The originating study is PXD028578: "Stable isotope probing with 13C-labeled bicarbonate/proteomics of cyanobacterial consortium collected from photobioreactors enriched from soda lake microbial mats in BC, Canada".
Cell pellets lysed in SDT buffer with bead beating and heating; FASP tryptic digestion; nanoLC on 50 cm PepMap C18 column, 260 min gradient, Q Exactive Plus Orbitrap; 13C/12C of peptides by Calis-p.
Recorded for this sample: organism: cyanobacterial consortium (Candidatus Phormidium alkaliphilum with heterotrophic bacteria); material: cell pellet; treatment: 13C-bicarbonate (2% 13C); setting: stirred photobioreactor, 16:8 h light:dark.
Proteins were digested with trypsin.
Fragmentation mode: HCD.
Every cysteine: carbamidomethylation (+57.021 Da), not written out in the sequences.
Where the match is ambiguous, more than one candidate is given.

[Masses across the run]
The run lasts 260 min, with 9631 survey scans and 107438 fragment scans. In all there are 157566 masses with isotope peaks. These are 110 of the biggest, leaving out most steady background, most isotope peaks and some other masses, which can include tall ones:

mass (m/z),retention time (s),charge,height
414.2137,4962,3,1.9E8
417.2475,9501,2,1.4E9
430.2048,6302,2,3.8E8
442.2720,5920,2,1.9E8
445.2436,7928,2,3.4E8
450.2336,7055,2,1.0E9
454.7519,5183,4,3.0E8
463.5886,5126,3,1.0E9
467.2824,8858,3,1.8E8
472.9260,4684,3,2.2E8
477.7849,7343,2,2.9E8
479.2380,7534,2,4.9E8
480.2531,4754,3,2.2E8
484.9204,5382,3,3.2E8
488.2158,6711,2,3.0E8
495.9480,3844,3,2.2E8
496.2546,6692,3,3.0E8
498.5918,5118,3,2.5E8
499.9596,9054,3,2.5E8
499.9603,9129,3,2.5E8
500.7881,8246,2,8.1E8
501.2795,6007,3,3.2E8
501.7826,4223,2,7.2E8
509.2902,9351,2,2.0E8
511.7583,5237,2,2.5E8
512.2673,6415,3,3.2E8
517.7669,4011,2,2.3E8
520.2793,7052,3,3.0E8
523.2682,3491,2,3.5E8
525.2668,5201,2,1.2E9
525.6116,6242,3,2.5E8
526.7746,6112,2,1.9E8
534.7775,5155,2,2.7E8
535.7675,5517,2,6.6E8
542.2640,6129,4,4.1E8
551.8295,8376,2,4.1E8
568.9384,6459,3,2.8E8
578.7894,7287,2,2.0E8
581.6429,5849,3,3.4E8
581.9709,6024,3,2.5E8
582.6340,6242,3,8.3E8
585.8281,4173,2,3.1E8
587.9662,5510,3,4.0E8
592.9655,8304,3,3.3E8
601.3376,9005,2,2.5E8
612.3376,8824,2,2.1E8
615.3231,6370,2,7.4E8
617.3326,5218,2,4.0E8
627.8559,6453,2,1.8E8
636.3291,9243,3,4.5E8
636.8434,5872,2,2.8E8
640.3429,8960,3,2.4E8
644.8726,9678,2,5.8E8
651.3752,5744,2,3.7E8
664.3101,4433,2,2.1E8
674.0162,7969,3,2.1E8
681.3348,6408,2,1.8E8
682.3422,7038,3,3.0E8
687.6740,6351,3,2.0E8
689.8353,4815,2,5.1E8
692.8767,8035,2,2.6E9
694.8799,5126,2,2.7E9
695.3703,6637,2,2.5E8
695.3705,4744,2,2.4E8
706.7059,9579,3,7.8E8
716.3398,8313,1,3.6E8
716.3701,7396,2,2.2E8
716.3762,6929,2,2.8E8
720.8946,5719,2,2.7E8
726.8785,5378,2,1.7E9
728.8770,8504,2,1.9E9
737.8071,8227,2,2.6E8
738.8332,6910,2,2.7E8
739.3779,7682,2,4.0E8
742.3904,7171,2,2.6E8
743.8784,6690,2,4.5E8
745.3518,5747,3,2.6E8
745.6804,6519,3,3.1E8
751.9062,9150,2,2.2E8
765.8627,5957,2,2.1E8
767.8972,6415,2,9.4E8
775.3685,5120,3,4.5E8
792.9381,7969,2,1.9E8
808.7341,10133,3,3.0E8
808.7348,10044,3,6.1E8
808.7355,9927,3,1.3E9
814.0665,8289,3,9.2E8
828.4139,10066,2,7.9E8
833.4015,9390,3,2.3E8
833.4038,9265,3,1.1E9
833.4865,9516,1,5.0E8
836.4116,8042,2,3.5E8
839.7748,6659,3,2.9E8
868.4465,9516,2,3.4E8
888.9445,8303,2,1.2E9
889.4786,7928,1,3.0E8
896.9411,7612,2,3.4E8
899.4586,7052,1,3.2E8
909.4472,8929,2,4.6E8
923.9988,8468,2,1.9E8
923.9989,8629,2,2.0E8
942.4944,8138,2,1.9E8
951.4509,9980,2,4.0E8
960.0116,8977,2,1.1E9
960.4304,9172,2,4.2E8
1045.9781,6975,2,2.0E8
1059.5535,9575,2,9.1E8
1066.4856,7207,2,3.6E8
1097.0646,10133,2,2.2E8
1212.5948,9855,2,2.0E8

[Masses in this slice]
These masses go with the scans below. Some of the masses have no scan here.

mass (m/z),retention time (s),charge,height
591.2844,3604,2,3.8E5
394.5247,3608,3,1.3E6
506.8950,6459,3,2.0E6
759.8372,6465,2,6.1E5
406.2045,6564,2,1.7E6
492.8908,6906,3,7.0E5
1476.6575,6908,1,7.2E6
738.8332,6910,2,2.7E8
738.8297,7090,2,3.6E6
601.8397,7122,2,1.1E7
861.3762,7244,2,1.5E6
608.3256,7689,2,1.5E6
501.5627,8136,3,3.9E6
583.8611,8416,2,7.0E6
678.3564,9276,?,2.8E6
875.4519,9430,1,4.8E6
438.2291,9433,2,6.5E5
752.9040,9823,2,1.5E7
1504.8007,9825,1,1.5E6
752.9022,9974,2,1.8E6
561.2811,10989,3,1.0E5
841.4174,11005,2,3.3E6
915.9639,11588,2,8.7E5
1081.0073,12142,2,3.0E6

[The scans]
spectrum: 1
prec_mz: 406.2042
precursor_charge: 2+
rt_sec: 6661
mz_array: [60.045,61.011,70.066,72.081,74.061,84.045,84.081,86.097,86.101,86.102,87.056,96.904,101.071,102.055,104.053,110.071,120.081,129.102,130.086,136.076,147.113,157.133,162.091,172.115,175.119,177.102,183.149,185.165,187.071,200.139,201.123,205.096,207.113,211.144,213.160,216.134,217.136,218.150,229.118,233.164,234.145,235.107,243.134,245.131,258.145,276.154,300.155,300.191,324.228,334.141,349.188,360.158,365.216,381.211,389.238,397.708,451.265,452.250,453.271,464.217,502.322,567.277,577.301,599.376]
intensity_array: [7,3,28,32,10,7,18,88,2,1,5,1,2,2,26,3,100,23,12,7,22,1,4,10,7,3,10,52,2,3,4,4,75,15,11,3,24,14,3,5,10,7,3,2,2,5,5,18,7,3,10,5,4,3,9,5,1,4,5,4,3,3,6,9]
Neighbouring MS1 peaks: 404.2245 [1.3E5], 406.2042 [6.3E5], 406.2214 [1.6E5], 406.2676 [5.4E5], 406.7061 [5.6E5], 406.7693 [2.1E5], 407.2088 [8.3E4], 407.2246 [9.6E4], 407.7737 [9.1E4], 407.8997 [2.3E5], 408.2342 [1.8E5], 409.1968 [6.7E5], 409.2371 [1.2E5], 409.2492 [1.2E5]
Fragment matches:
y1+ +K: 147.113
y2+ +A: 218.150
y3+ +M: 349.188
y4+ +D: 464.217
y5+ +L: 577.301
b2+ +SF: 235.107
y1-H2O+: 129.102
y1-NH3+: 130.086
y2-H2O+: 200.139
y2-NH3+: 201.123
a1+: 60.045
a2+: 207.113
int(LD): 229.118
int(LDM): 360.158
immonium K-NH3: 84.081
immonium L/I: 86.097
immonium M: 104.053
immonium F: 120.081
Candidates, best first: {"SFLDMAK": "98%"}

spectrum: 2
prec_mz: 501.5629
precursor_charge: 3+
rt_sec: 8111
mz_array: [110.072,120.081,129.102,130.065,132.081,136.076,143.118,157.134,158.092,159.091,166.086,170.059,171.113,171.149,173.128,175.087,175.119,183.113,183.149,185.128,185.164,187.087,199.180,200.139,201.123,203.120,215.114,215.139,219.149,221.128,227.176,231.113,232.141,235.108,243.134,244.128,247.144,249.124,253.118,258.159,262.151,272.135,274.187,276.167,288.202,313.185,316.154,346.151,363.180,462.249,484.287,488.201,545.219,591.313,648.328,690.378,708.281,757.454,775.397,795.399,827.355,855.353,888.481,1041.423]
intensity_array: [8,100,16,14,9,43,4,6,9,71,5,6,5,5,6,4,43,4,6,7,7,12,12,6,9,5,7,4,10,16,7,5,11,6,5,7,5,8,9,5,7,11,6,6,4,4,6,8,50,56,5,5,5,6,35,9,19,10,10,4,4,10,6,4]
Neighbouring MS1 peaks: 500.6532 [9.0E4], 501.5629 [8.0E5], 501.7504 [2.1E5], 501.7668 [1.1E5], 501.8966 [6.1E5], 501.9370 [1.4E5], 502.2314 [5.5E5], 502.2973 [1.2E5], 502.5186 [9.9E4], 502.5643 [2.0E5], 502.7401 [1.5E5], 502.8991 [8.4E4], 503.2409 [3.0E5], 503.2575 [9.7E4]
Fragment matches:
y1+ +R: 175.119
y2+ +G: 232.141
y3+ +M: 363.180
y4+ +V: 462.249
y5+ +W: 648.328
y6+ +F: 795.399
b2+ +KD: 244.128
b3++ +E: 187.087
b4+ +D: 488.201
b5+ +G: 545.219
b6+ +Y: 708.281
b7+ +F: 855.353
b8+ +W: 1041.423
y1-NH3+: 158.092
y2-NH3+: 215.114
y3-NH3+: 346.151
y5-NH3++: 316.154
a7+: 827.355
immonium F: 120.081
immonium Y: 136.076
immonium W: 159.091
Candidates, best first: {"KDEDGYFWVMGR": "99%"}

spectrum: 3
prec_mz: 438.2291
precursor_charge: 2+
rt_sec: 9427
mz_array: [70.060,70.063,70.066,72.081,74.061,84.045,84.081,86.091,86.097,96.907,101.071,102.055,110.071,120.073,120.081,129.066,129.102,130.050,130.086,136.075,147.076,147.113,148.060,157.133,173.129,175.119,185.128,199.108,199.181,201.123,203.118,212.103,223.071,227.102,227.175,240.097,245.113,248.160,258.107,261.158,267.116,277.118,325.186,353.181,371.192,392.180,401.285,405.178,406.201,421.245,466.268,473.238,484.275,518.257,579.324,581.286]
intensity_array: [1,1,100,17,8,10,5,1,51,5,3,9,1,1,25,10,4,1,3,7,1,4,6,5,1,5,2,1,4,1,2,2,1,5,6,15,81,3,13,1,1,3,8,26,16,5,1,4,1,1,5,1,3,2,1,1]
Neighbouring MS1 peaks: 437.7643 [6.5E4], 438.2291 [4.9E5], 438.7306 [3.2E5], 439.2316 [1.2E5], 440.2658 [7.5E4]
Fragment matches:
y1+ +E: 148.060
y2+ +P: 245.113
y3+ +F: 392.180
b2+ +EQ: 258.107
b3+ +L: 371.192
b4+ +I: 484.275
y1-H2O+: 130.050
y2-H2O+: 227.102
b2-H2O+: 240.097
b3-H2O+: 353.181
b4-H2O+: 466.268
a1+: 102.055
int(LI-CO): 199.181
int(LI): 227.175
int(IF): 261.158
immonium P: 70.066
immonium E-H2O: 84.045
immonium L/I: 86.097
immonium Q: 101.071
immonium F: 120.081
Candidates, best first: {"EQLIFPE": "95%"}

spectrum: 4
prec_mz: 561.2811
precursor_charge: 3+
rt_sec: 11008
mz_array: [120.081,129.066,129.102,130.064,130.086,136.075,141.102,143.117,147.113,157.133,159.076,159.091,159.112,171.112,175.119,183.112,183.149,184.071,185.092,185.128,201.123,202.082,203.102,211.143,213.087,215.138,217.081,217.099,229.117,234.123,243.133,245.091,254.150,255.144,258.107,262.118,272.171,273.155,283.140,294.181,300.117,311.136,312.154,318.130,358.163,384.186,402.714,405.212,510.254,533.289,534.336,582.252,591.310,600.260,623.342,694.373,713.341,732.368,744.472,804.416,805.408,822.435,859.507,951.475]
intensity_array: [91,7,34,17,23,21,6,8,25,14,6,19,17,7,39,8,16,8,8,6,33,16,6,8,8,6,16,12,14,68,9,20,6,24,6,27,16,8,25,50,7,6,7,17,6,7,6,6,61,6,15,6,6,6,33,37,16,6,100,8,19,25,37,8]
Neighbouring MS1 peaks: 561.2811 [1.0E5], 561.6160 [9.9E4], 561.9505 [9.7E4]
Fragment matches:
y1+ +K: 147.113
y2+ +F: 294.181
y4+ +SE: 510.254
y5+ +I: 623.342
y6+ +A: 694.373
y7+ +Q: 822.435
y8+ +E: 951.475
b3+ +GGS: 202.082
y1-H2O+: 129.102
y1-NH3+: 130.086
y3-H2O+: 405.212
y7-H2O+: 804.416
y7-NH3+: 805.408
y7-H2O++: 402.714
y13-NH3++: 732.368
b3-H2O+: 184.071
b4-H2O+: 283.140
b5-H2O+: 384.186
b7-H2O+: 600.260
b8-H2O+: 713.341
int(TTD-H2O): 300.117
int(TTD): 318.130
int(DLE): 358.163
immonium F: 120.081
Candidates, best first: {"GGSVTTDLEQAISEFK": "99%"}

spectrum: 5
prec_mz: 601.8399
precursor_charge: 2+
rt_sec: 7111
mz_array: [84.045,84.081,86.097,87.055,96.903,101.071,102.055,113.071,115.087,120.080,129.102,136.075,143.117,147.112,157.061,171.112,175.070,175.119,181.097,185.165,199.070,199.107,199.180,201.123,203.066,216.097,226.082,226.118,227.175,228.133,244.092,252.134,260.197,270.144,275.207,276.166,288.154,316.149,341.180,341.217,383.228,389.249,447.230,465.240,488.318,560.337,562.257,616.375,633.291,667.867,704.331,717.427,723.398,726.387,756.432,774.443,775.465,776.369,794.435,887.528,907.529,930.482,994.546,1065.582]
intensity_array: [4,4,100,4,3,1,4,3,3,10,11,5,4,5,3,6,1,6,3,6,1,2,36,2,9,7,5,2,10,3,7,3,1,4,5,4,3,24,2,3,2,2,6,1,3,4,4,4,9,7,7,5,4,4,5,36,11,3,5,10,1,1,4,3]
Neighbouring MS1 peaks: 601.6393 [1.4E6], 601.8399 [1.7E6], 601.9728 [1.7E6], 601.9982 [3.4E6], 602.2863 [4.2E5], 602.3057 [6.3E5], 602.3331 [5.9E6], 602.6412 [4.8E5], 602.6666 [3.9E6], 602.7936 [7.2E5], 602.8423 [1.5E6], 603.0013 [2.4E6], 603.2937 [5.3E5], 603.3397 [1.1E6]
Fragment matches:
y1+ +R: 175.119
y2+ +T: 276.166
y3+ +I: 389.249
y4+ +V: 488.318
y5+ +Q: 616.375
y6+ +T: 717.427
y7+ +G: 774.443
y8+ +L: 887.528
b2+ +SD: 203.066
b3+ +L: 316.149
y7-H2O+: 756.432
a2+: 175.070
a3+: 288.154
int(LG-CO): 143.117
int(LG): 171.112
int(LL-CO): 199.180
int(LL): 227.175
int(QV): 228.133
int(QVI): 341.217
immonium Q-NH3: 84.045
immonium L/I: 86.097
immonium Q: 101.071
Candidates, best first: {"SDLLGTQVITR": "99%"}

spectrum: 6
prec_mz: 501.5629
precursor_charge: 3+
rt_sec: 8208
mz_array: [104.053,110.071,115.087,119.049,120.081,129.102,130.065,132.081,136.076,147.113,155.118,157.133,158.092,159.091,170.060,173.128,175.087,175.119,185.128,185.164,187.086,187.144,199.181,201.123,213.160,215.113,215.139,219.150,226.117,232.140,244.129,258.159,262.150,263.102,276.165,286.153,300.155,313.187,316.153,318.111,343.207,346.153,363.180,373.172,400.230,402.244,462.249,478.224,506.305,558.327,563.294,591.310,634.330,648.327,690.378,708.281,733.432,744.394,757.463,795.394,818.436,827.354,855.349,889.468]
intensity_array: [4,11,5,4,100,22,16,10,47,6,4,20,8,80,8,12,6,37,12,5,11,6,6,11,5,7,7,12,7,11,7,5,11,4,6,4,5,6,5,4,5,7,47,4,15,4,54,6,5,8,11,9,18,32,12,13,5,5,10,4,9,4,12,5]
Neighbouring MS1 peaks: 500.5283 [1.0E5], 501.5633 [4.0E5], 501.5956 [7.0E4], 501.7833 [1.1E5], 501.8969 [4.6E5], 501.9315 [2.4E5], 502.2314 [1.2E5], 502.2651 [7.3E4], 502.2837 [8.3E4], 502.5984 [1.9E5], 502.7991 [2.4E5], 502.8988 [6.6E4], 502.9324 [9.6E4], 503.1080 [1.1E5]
The same precursor as scan 2, but 2 min later. The peaks in common include that scan's b6+, b7+, y1+, y2+, y3+, y4+, y5+ and y6+.
Fragment matches:
y1+ +R: 175.119
y2+ +G: 232.140
y3+ +M: 363.180
y4+ +V: 462.249
y5+ +W: 648.327
y6+ +F: 795.394
b2+ +KD: 244.129
b3+ +E: 373.172
b3++: 187.086
b6+ +DGY: 708.281
b7+ +F: 855.349
y1-NH3+: 158.092
y2-NH3+: 215.113
y3-NH3+: 346.153
y5-NH3++: 316.153
b2-H2O+: 226.117
a7+: 827.354
int(WV-CO): 258.159
int(WV): 286.153
immonium M: 104.053
immonium F: 120.081
immonium Y: 136.076
immonium W: 159.091
Candidates, best first: {"KDEDGYFWVMGR": "99%"}

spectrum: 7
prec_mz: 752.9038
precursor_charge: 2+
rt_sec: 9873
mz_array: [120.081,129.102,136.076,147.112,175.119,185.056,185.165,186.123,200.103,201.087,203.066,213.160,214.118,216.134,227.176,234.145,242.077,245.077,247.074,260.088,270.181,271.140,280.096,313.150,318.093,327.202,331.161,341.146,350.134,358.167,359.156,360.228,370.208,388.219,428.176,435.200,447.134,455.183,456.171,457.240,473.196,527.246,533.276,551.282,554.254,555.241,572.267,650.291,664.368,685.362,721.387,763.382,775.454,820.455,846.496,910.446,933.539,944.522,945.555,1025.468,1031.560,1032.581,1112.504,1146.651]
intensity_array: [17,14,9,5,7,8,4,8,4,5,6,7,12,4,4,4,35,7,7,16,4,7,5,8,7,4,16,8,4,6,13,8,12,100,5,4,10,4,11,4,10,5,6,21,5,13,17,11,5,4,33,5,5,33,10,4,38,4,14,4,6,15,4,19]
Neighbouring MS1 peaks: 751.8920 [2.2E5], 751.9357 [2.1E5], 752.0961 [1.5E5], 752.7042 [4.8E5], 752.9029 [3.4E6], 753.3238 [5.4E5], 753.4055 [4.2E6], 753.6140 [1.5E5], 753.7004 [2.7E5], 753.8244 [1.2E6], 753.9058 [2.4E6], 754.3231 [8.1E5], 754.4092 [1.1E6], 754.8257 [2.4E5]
Fragment matches:
y1+ +K: 147.112
y2+ +S: 234.145
y4+ +PG: 388.219
y5+ +Y: 551.282
y6+ +L: 664.368
y7+ +G: 721.387
y8+ +V: 820.455
y9+ +I: 933.539
y11+ +NV: 1146.651
b2+ +DS: 203.066
b3+ +G: 260.088
b4+ +V: 359.156
b5+ +N: 473.196
b6+ +V: 572.267
y1-H2O+: 129.102
y2-H2O+: 216.134
y4-H2O+: 370.208
y5-H2O+: 533.276
b2-H2O+: 185.056
b3-H2O+: 242.077
b4-H2O+: 341.146
b5-H2O+: 455.183
b5-NH3+: 456.171
b6-H2O+: 554.254
b6-NH3+: 555.241
a4+: 331.161
int(VI-CO): 185.165
int(VN-CO): 186.123
int(VI): 213.160
int(VN): 214.118
int(IVG): 270.181
int(GVN): 271.140
int(NVI): 327.202
immonium Y: 136.076
Candidates, best first: {"DSGVNVIVGLYPGSK": "99%"}

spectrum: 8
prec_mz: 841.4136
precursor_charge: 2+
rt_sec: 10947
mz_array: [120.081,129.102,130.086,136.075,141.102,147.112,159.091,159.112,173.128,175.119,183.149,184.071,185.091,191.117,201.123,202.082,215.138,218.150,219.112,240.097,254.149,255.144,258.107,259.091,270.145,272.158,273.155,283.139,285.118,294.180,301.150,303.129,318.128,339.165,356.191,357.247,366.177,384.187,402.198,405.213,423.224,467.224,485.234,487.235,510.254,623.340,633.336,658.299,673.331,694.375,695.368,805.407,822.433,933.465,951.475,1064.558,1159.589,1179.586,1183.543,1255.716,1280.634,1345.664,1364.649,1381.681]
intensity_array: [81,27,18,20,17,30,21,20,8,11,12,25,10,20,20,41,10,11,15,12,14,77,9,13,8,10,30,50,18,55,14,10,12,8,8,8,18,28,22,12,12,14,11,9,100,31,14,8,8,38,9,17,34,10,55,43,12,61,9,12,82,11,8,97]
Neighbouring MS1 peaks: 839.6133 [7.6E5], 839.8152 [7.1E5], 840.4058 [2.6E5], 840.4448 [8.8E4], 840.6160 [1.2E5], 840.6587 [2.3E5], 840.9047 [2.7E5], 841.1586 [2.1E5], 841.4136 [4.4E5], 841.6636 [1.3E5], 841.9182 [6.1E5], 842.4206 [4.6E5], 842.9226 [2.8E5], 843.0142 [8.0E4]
The same neutral mass as scan 4, at another charge. The peaks in common include that scan's b3+, y1+, y2+, y4+, y5+, y6+, y7+ and y8+.
Fragment matches:
y1+ +K: 147.112
y2+ +F: 294.180
y3+ +E: 423.224
y4+ +S: 510.254
y5+ +I: 623.340
y6+ +A: 694.375
y7+ +Q: 822.433
y8+ +E: 951.475
y9+ +L: 1064.558
y10+ +D: 1179.586
y11+ +T: 1280.634
y12+ +T: 1381.681
b3+ +GGS: 202.082
b4+ +V: 301.150
b5+ +T: 402.198
y1-H2O+: 129.102
y1-NH3+: 130.086
y3-H2O+: 405.213
y7-NH3+: 805.407
y8-H2O+: 933.465
y12-NH3+: 1364.649
b3-H2O+: 184.071
b4-H2O+: 283.139
b5-H2O+: 384.187
b6-H2O+: 485.234
a4+: 273.155
int(VT-CO): 173.128
int(VT): 201.123
int(EQ-H2O): 240.097
int(AIS-H2O): 254.149
int(EQ): 258.107
int(AIS): 272.158
int(TTD): 318.128
immonium F: 120.081
Candidates, best first: {"GGSVTTDLEQAISEFK": "99%"}

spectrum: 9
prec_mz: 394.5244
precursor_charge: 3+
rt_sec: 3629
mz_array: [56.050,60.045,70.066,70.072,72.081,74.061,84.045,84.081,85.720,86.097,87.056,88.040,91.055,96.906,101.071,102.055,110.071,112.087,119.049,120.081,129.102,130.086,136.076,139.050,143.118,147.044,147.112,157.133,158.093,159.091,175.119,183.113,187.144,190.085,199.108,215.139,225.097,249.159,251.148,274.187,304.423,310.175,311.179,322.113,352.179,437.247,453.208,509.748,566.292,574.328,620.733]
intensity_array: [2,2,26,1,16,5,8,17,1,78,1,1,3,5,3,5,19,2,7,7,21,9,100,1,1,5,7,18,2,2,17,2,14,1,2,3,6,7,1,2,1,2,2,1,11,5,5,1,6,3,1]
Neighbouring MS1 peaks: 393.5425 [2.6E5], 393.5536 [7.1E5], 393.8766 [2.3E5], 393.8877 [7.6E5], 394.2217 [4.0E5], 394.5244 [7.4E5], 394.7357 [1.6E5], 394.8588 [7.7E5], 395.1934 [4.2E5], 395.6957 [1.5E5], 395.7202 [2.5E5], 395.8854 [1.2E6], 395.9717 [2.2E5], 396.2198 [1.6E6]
Fragment matches:
y1+ +R: 175.119
y2+ +V: 274.187
y3+ +Y: 437.247
y4+ +E: 566.292
y5++ +H: 352.179
y7++ +DS: 453.208
y8++ +L: 509.748
y1-NH3+: 158.093
a2+: 249.159
int(SH): 225.097
immonium S: 60.045
immonium V: 72.081
immonium E-H2O: 84.045
immonium L/I: 86.097
immonium D: 88.040
immonium E: 102.055
immonium H: 110.071
immonium R-NH3: 112.087
immonium Y: 136.076
Candidates, best first: {"YLDSHEYVR": "99%"}

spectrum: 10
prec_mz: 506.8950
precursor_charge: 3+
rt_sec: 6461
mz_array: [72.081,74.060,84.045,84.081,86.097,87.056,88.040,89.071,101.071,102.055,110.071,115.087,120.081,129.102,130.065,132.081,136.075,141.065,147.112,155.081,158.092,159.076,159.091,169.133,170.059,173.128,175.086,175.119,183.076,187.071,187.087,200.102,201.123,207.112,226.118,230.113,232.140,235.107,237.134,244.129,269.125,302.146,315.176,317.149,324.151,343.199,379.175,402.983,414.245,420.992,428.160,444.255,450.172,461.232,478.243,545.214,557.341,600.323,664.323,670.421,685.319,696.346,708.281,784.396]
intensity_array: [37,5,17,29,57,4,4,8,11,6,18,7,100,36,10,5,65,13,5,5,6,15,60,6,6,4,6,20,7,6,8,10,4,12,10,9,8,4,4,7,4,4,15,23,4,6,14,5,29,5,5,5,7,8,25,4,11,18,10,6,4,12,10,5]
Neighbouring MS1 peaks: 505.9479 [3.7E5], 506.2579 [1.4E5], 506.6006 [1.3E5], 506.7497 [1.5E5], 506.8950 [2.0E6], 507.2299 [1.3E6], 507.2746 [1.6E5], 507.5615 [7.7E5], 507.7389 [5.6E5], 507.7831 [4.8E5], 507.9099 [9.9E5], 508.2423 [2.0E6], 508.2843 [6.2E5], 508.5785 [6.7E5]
Against scan 2, the neutral mass is about 16.00 Da heavier. Shared peaks include scan 2's b2+, b3++, b5+, b6+, y1+ and y2+. Moved by the same mass: scan 2's y3+ to 379.175, y4+ to 478.243, y5+ to 664.323.
Fragment matches:
y1+ +R: 175.119
y2+ +G: 232.140
y3+ +M[+15.9949]: 379.175
y4+ +V: 478.243
y5+ +W: 664.323
b2+ +KD: 244.129
b3++ +E: 187.087
b5+ +DG: 545.214
b6+ +Y: 708.281
y1-NH3+: 158.092
y3-CH4SO+: 315.176
y4-CH4SO+: 414.245
y5-CH4SO+: 600.323
y5-NH3++: 324.151
b2-H2O+: 226.118
immonium V: 72.081
immonium E-H2O: 84.045
immonium K-NH3: 84.081
immonium D: 88.040
immonium E: 102.055
immonium F: 120.081
immonium Y: 136.075
immonium W: 159.091
Candidates, best first: {"KDEDGYFWVM[+15.9949]GR": "99%"}

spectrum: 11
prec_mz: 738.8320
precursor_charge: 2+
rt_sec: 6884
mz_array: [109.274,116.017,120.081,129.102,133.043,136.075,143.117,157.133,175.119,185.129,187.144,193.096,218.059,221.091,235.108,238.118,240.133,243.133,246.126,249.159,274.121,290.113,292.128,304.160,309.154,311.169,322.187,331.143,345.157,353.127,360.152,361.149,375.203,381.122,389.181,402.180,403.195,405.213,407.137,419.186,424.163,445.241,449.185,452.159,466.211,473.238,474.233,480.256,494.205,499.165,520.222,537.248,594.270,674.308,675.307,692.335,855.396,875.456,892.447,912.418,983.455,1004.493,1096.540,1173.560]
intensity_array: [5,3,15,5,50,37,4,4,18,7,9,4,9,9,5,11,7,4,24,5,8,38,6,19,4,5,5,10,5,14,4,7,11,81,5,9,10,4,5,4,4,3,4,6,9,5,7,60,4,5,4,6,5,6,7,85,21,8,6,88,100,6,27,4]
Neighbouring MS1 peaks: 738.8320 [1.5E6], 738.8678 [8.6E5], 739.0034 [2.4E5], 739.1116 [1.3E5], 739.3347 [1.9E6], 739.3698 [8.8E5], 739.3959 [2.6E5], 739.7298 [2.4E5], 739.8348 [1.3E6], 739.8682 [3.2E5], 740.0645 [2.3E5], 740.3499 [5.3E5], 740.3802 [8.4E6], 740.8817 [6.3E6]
Fragment matches:
y1+ +R: 175.119
y2+ +F: 322.187
y4+ +GT: 480.256
y6+ +PD: 692.335
y7+ +Y: 855.396
y8+ +G: 912.418
y9+ +A: 983.455
y10+ +I: 1096.540
b2+ +YG: 221.091
b3+ +C: 381.122
b4+ +I: 494.205
y6-NH3+: 675.307
a2+: 193.096
a3+: 353.127
a4+: 466.211
int(IA-CO): 157.133
int(IA): 185.129
int(GC): 218.059
int(CI-CO): 246.126
int(CI): 274.121
int(AGY): 292.128
int(GCI): 331.143
int(CIA): 345.157
int(AGYP): 389.181
int(GCIA): 402.180
int(IAGY): 405.213
immonium F: 120.081
immonium C(cam): 133.043
immonium Y: 136.075
Candidates, best first: {"YGCIAGYPDGTFR": "99%"}

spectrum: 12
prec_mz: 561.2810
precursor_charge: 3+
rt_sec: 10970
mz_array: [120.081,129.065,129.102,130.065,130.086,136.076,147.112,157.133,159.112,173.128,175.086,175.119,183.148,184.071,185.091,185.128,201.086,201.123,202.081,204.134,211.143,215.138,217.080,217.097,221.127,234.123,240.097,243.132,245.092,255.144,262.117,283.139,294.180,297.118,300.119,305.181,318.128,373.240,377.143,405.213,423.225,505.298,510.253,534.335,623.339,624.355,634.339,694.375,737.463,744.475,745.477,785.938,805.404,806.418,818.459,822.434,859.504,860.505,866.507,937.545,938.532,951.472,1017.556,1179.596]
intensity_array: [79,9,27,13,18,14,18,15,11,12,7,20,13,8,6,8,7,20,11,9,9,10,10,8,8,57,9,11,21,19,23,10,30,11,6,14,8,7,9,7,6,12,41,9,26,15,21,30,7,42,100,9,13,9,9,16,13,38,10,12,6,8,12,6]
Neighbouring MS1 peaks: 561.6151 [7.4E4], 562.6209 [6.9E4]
The same precursor as scan 4. The peaks in common include scan 4's b3+, y1+, y2+, y4+, y5+, y6+, y7+ and y8+.
Fragment matches:
y1+ +K: 147.112
y2+ +F: 294.180
y3+ +E: 423.225
y4+ +S: 510.253
y5+ +I: 623.339
y6+ +A: 694.375
y7+ +Q: 822.434
y8+ +E: 951.472
y10+ +DL: 1179.596
b3+ +GGS: 202.081
y1-H2O+: 129.102
y1-NH3+: 130.086
y3-H2O+: 405.213
y7-NH3+: 805.404
b3-H2O+: 184.071
b4-H2O+: 283.139
int(TTD-H2O): 300.119
int(TTD): 318.128
immonium F: 120.081
Candidates, best first: {"GGSVTTDLEQAISEFK": "99%"}

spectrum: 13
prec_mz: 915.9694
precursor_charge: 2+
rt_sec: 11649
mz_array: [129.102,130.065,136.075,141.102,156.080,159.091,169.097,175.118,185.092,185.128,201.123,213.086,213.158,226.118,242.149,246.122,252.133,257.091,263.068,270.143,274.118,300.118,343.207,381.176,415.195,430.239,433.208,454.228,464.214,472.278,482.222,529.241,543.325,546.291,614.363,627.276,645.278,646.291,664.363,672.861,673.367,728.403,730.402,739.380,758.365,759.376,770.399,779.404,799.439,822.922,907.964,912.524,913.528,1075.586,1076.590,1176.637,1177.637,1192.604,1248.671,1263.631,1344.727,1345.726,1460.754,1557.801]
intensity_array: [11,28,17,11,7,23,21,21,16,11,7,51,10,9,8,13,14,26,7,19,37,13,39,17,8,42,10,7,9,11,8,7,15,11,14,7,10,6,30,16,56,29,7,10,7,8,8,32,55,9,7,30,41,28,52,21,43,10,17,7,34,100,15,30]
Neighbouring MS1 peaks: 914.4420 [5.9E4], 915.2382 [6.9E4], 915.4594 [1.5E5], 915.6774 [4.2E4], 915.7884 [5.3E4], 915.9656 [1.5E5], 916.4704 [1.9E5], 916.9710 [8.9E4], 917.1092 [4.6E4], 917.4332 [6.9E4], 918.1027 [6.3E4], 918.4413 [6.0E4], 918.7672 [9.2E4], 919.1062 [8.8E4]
Fragment matches:
y1+ +R: 175.118
y3+ +PA: 343.207
y4+ +S: 430.239
y5+ +L: 543.325
y6+ +A: 614.363
y7+ +N: 728.403
y8+ +A: 799.439
y9+ +I: 912.524
y10+ +Y: 1075.586
y11+ +T: 1176.637
y13+ +PA: 1344.727
y13++: 672.861
b2+ +WS: 274.118
y15-NH3++: 770.399
a2+: 246.122
int(PAT-H2O): 252.133
int(PAT): 270.143
int(SPD): 300.118
int(PDPA): 381.176
int(PATY): 433.208
int(PDPAT): 482.222
int(PATYI): 546.291
immonium Y: 136.075
immonium W: 159.091
y13++ M+1: 673.367
y9+ M+1: 913.528
y10+ M+1: 1076.590
y11+ M+1: 1177.637
y13+ M+1: 1345.726
Candidates, best first: {"WSPDPATYIANALSPAR at M+1": "99%"}

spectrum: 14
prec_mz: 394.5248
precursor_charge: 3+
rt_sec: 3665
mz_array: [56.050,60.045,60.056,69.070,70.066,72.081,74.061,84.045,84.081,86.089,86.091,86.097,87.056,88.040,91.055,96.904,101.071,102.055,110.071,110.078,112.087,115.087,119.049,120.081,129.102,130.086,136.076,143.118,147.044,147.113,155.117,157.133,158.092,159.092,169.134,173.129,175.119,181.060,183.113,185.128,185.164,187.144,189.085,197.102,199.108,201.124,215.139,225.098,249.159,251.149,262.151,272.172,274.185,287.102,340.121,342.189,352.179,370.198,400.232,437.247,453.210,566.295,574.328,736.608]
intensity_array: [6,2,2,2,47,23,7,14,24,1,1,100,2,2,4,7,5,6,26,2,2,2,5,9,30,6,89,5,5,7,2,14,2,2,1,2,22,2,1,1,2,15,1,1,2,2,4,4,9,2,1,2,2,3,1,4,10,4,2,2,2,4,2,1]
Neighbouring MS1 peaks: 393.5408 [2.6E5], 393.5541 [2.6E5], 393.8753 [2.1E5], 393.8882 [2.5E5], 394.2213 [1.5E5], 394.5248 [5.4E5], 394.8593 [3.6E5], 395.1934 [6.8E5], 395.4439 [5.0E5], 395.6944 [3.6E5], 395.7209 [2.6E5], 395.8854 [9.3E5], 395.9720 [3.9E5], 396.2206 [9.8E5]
Same precursor as scan 9. Recurring here: that scan's y1+, y2+, y3+, y4+, y5++ and y7++.
Fragment matches:
y1+ +R: 175.119
y2+ +V: 274.185
y3+ +Y: 437.247
y4+ +E: 566.295
y5++ +H: 352.179
y7++ +DS: 453.210
y1-NH3+: 158.092
a2+: 249.159
int(SH-CO): 197.102
int(SH): 225.098
immonium S: 60.045
immonium V: 72.081
immonium E-H2O: 84.045
immonium L/I: 86.097
immonium D: 88.040
immonium E: 102.055
immonium H: 110.071
immonium R-NH3: 112.087
immonium Y: 136.076
Candidates, best first: {"YLDSHEYVR": "99%"}

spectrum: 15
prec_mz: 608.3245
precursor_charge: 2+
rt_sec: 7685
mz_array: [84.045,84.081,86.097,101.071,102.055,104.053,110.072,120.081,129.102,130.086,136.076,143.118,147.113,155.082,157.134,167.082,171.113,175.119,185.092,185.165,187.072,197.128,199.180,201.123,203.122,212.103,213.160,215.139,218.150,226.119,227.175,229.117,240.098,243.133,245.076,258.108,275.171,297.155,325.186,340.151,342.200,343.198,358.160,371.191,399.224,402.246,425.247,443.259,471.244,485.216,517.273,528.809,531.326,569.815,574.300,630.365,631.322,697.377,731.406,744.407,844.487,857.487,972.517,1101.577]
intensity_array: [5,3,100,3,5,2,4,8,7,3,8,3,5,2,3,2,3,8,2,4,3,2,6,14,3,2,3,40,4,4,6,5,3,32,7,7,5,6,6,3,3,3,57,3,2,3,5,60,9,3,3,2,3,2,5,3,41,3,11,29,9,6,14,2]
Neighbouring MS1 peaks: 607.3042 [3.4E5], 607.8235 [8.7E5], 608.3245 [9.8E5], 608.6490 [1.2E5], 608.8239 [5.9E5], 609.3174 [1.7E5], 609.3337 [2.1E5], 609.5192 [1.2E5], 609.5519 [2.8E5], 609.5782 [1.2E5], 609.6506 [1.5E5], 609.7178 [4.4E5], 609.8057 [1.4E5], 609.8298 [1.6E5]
Fragment matches:
y1+ +K: 147.113
y2+ +A: 218.150
y3+ +G: 275.171
y5+ +PA: 443.259
y6+ +M: 574.300
y7+ +G: 631.322
y8+ +L: 744.407
y9+ +I: 857.487
y10+ +D: 972.517
b2+ +IE: 243.133
b3+ +D: 358.160
b4+ +I: 471.244
y1-H2O+: 129.102
y1-NH3+: 130.086
y2-NH3+: 201.123
b3-H2O+: 340.151
a2+: 215.139
int(LG-CO): 143.118
int(LG): 171.113
int(IL-CO): 199.180
int(PAG): 226.119
int(IL): 227.175
int(DI): 229.117
int(ED): 245.076
int(PAGA): 297.155
int(DIL): 342.200
int(DILG): 399.224
immonium E-H2O: 84.045
immonium K-NH3: 84.081
immonium L/I: 86.097
immonium E: 102.055
immonium M: 104.053
Candidates, best first: {"IEDILGMPAGAK at M+1": "99%"}

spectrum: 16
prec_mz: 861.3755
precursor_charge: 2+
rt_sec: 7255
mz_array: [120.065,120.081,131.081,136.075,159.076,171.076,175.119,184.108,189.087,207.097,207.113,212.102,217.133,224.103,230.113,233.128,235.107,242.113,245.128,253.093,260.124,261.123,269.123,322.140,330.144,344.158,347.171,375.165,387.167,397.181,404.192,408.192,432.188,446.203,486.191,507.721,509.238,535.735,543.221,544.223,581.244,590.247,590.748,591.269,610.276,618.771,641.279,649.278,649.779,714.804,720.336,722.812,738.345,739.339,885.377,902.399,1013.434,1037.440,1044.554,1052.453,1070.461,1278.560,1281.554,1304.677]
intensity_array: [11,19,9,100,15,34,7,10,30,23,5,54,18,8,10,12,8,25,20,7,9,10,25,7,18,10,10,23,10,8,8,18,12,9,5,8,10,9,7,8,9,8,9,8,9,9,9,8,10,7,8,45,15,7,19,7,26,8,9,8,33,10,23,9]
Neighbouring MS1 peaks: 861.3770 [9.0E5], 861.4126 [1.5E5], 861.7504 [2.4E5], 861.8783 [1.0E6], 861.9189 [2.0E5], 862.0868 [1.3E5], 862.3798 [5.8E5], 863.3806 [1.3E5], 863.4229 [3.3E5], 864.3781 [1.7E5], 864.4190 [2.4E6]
Fragment matches:
y1+ +T: 120.065
y2+ +S: 207.097
b2+ +FP: 245.128
b3+ +Y: 408.192
b4+ +T: 509.238
b6+ +TQ: 738.345
b7+ +M[+15.9949]: 885.377
b8+ +Q: 1013.434
b9+ +G: 1070.461
b11+ +PN: 1281.554
y2-H2O+: 189.087
y3-H2O+: 260.124
b6-H2O+: 720.336
b9-H2O+: 1052.453
a2+: 217.133
int(AS-CO): 131.081
int(AS): 159.076
int(PN-CO): 184.108
int(YA-CO): 207.113
int(PN): 212.102
int(TQ): 230.113
int(PY-CO): 233.128
int(YA): 235.107
int(PY): 261.123
int(GPN): 269.123
int(YAS): 322.140
int(PNY): 375.165
int(QGPN): 397.181
int(GPNY): 432.188
int(PNYA): 446.203
immonium F: 120.081
immonium Y: 136.075
Candidates, best first: {"FPYTTQM[+15.9949]QGPNYAST": "98%"}

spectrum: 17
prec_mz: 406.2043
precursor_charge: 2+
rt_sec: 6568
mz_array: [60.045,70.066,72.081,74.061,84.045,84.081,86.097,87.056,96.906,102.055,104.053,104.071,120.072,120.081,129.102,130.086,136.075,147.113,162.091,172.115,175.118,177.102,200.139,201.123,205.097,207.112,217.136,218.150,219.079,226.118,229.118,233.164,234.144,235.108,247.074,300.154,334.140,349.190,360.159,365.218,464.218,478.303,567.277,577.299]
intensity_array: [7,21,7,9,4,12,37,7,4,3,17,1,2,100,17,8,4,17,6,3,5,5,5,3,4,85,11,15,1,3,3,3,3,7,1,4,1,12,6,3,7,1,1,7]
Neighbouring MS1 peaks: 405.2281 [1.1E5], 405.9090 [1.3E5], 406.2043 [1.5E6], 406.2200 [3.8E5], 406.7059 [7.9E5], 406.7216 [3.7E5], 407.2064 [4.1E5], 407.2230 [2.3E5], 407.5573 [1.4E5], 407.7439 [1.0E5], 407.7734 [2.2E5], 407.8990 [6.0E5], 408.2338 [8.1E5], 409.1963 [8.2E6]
Same precursor as scan 1, but 2 min earlier. Recurring here: scan 1's b2+, y1+, y2+, y3+, y4+ and y5+.
Fragment matches:
y1+ +K: 147.113
y2+ +A: 218.150
y3+ +M: 349.190
y4+ +D: 464.218
y5+ +L: 577.299
b2+ +SF: 235.108
y1-H2O+: 129.102
y1-NH3+: 130.086
y2-H2O+: 200.139
y2-NH3+: 201.123
a1+: 60.045
a2+: 207.112
int(DM-CO): 219.079
int(LD): 229.118
int(DM): 247.074
int(LDM): 360.159
immonium K-NH3: 84.081
immonium L/I: 86.097
immonium M: 104.053
immonium F: 120.081
Candidates, best first: {"SFLDMAK": "99%"}

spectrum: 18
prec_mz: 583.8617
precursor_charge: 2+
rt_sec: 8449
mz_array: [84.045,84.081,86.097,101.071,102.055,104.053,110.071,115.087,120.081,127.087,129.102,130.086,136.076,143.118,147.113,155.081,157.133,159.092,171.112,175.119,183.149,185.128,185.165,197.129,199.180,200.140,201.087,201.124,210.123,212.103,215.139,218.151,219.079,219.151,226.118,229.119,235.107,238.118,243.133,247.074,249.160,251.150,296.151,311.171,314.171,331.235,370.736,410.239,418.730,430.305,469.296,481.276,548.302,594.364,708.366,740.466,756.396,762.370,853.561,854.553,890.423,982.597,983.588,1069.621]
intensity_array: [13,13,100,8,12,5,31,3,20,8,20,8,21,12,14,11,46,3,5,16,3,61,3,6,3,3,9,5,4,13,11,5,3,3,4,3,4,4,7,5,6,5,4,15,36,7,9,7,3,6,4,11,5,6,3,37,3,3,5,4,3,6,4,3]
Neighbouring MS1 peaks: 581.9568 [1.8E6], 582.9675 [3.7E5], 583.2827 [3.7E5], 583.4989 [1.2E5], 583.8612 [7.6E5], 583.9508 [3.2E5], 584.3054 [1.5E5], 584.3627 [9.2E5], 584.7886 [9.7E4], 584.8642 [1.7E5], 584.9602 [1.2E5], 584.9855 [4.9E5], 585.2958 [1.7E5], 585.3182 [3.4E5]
Fragment matches:
y1+ +K: 147.113
y3+ +AI: 331.235
y4+ +V: 430.305
y7+ +PNV: 740.466
y7++: 370.736
y8+ +L: 853.561
y9+ +E: 982.597
b2+ +LA: 185.128
b3+ +E: 314.171
y1-H2O+: 129.102
y1-NH3+: 130.086
a2+: 157.133
int(VA-CO): 143.118
int(VA): 171.112
int(AE): 201.087
int(PN): 212.103
int(EL-CO): 215.139
int(EL): 243.133
int(PNV): 311.171
int(PNVV): 410.239
int(PNVVA): 481.276
int(PNVVAI): 594.364
immonium E-H2O: 84.045
immonium K-NH3: 84.081
immonium L/I: 86.097
immonium E: 102.055
Candidates, best first: {"LAELPNVVAIK": "90%", "LAELPNVVIAK": "5%"}
These differ by one swap of neighbours.

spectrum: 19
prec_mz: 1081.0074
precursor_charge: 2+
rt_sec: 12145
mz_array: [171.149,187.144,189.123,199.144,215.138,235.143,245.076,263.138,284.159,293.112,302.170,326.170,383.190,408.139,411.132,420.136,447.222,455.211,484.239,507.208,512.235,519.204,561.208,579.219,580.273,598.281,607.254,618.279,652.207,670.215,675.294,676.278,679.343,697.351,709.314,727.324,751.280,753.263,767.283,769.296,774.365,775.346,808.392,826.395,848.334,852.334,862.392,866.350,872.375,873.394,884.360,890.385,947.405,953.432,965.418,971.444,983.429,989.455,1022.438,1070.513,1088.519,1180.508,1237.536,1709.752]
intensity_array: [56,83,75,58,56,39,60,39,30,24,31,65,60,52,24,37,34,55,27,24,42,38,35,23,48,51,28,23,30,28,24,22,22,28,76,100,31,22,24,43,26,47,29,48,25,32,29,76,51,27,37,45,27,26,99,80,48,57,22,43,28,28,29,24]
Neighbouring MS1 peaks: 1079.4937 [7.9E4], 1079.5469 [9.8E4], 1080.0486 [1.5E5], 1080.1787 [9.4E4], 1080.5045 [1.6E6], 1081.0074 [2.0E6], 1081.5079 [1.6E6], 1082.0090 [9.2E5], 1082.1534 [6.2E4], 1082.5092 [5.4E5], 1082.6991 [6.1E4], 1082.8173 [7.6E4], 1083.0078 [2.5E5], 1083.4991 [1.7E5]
Fragment matches: nothing assigned
Candidates, best first: none found

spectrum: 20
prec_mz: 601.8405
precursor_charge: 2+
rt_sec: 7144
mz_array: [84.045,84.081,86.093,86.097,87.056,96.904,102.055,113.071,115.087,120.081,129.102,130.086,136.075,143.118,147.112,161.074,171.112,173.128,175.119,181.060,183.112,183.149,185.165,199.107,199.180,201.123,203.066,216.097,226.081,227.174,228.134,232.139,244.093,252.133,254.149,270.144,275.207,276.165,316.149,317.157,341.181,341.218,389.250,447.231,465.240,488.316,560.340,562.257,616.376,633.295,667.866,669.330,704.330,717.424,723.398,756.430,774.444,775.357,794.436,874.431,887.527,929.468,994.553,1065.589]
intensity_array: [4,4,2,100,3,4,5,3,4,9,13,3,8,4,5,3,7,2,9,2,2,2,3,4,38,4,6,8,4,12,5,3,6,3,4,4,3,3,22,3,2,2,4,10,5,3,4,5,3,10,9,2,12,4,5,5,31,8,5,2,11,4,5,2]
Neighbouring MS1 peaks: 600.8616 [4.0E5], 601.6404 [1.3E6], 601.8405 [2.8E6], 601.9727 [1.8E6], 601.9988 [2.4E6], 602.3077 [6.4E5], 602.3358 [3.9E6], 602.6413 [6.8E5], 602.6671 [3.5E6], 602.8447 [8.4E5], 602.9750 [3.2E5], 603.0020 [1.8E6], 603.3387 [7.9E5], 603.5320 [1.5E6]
Same precursor as scan 5. Shared peaks include that scan's y1+, y2+, y3+, y4+, y5+, y6+, y7+ and y8+.
Fragment matches:
y1+ +R: 175.119
y2+ +T: 276.165
y3+ +I: 389.250
y4+ +V: 488.316
y5+ +Q: 616.376
y6+ +T: 717.424
y7+ +G: 774.444
y8+ +L: 887.527
b2+ +SD: 203.066
b3+ +L: 316.149
y7-H2O+: 756.430
int(LG-CO): 143.118
int(LG): 171.112
int(LL-CO): 199.180
int(LL): 227.174
int(QV): 228.134
int(QVI): 341.218
immonium Q-NH3: 84.045
immonium L/I: 86.097
Candidates, best first: {"SDLLGTQVITR": "99%"}

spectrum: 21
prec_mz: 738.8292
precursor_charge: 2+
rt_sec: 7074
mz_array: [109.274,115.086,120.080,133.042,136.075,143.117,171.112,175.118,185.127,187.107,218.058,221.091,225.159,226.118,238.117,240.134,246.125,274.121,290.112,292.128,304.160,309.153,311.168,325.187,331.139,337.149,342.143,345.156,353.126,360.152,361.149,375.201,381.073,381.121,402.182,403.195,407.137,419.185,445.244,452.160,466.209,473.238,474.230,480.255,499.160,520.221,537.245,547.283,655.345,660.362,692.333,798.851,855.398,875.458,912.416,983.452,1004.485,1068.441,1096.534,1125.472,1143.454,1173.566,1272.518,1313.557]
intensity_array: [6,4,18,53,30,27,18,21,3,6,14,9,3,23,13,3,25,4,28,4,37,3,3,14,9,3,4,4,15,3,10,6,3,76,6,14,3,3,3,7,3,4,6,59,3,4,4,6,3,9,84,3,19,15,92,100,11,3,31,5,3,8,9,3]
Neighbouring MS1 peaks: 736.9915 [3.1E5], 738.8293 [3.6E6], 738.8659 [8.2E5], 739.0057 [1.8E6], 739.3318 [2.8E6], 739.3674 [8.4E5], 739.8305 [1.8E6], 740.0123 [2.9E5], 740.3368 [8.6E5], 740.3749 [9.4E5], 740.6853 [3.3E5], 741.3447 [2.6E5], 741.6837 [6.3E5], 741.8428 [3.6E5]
The same precursor as scan 11, but 3 min later. The peaks in common include scan 11's b3+, y1+, y4+, y6+, y7+, y8+, y9+ and y10+.
Fragment matches:
y1+ +R: 175.118
y4+ +GTF: 480.255
y6+ +PD: 692.333
y7+ +Y: 855.398
y8+ +G: 912.416
y9+ +A: 983.452
y10+ +I: 1096.534
b2+ +YG: 221.091
b3+ +C: 381.121
a3+: 353.126
int(IA): 185.127
int(GC): 218.058
int(CI-CO): 246.125
int(CI): 274.121
int(AGY): 292.128
int(GCI): 331.139
int(CIA): 345.156
immonium F: 120.080
immonium C(cam): 133.042
immonium Y: 136.075
Candidates, best first: {"YGCIAGYPDGTFR": "99%"}

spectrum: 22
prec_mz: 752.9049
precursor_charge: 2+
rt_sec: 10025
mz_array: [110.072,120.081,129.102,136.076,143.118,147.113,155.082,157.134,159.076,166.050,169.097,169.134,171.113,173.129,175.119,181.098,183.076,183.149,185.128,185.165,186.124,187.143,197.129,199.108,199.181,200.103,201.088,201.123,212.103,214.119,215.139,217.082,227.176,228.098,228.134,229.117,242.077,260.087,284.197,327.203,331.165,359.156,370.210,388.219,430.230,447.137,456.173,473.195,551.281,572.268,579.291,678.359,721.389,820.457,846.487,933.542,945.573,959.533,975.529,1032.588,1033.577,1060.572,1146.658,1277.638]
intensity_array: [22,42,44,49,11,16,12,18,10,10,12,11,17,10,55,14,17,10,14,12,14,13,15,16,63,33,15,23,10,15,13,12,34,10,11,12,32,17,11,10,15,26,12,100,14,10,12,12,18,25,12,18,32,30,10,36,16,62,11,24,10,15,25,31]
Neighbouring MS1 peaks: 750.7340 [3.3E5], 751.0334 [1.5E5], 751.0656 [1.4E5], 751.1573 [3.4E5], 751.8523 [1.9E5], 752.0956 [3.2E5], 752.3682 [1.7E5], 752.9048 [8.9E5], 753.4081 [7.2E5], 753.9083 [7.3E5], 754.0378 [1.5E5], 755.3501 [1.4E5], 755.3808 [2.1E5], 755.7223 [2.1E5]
Same precursor as scan 7, but 3 min later. The peaks in common include that scan's b6+, y1+, y4+, y5+, y7+, y8+, y9+ and y11+.
Fragment matches:
y1+ +K: 147.113
y4+ +PGS: 388.219
y5+ +Y: 551.281
y7+ +GL: 721.389
y8+ +V: 820.457
y9+ +I: 933.542
y11+ +NV: 1146.658
b3+ +DSG: 260.087
b4+ +V: 359.156
b5+ +N: 473.195
b6+ +V: 572.268
y1-H2O+: 129.102
y4-H2O+: 370.210
b3-H2O+: 242.077
b5-NH3+: 456.173
int(NVI): 327.203
immonium Y: 136.076
Candidates, best first: {"DSGVNVIVGLYPGSK": "99%"}

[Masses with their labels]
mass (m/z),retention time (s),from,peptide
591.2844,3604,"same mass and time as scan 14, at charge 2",YLDSHEYVR
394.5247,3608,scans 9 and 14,YLDSHEYVR
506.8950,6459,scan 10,KDEDGYFWVM[+15.9949]GR
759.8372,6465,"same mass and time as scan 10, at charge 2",KDEDGYFWVM[+15.9949]GR
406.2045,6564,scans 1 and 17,SFLDMAK
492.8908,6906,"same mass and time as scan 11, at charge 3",YGCIAGYPDGTFR
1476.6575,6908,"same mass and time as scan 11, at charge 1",YGCIAGYPDGTFR
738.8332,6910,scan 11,YGCIAGYPDGTFR
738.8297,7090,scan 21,YGCIAGYPDGTFR
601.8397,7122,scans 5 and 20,SDLLGTQVITR
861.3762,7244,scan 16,FPYTTQM[+15.9949]QGPNYAST
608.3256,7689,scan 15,IEDILGMPAGAK at M+1
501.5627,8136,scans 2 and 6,KDEDGYFWVMGR
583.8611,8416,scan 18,LAELPNVVAIK
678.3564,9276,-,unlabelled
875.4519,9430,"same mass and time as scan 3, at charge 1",EQLIFPE
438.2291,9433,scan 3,EQLIFPE
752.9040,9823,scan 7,DSGVNVIVGLYPGSK
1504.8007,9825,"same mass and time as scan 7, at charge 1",DSGVNVIVGLYPGSK
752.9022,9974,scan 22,DSGVNVIVGLYPGSK
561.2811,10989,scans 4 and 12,GGSVTTDLEQAISEFK
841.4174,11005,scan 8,GGSVTTDLEQAISEFK
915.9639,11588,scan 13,WSPDPATYIANALSPAR at M+1
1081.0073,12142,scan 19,unlabelled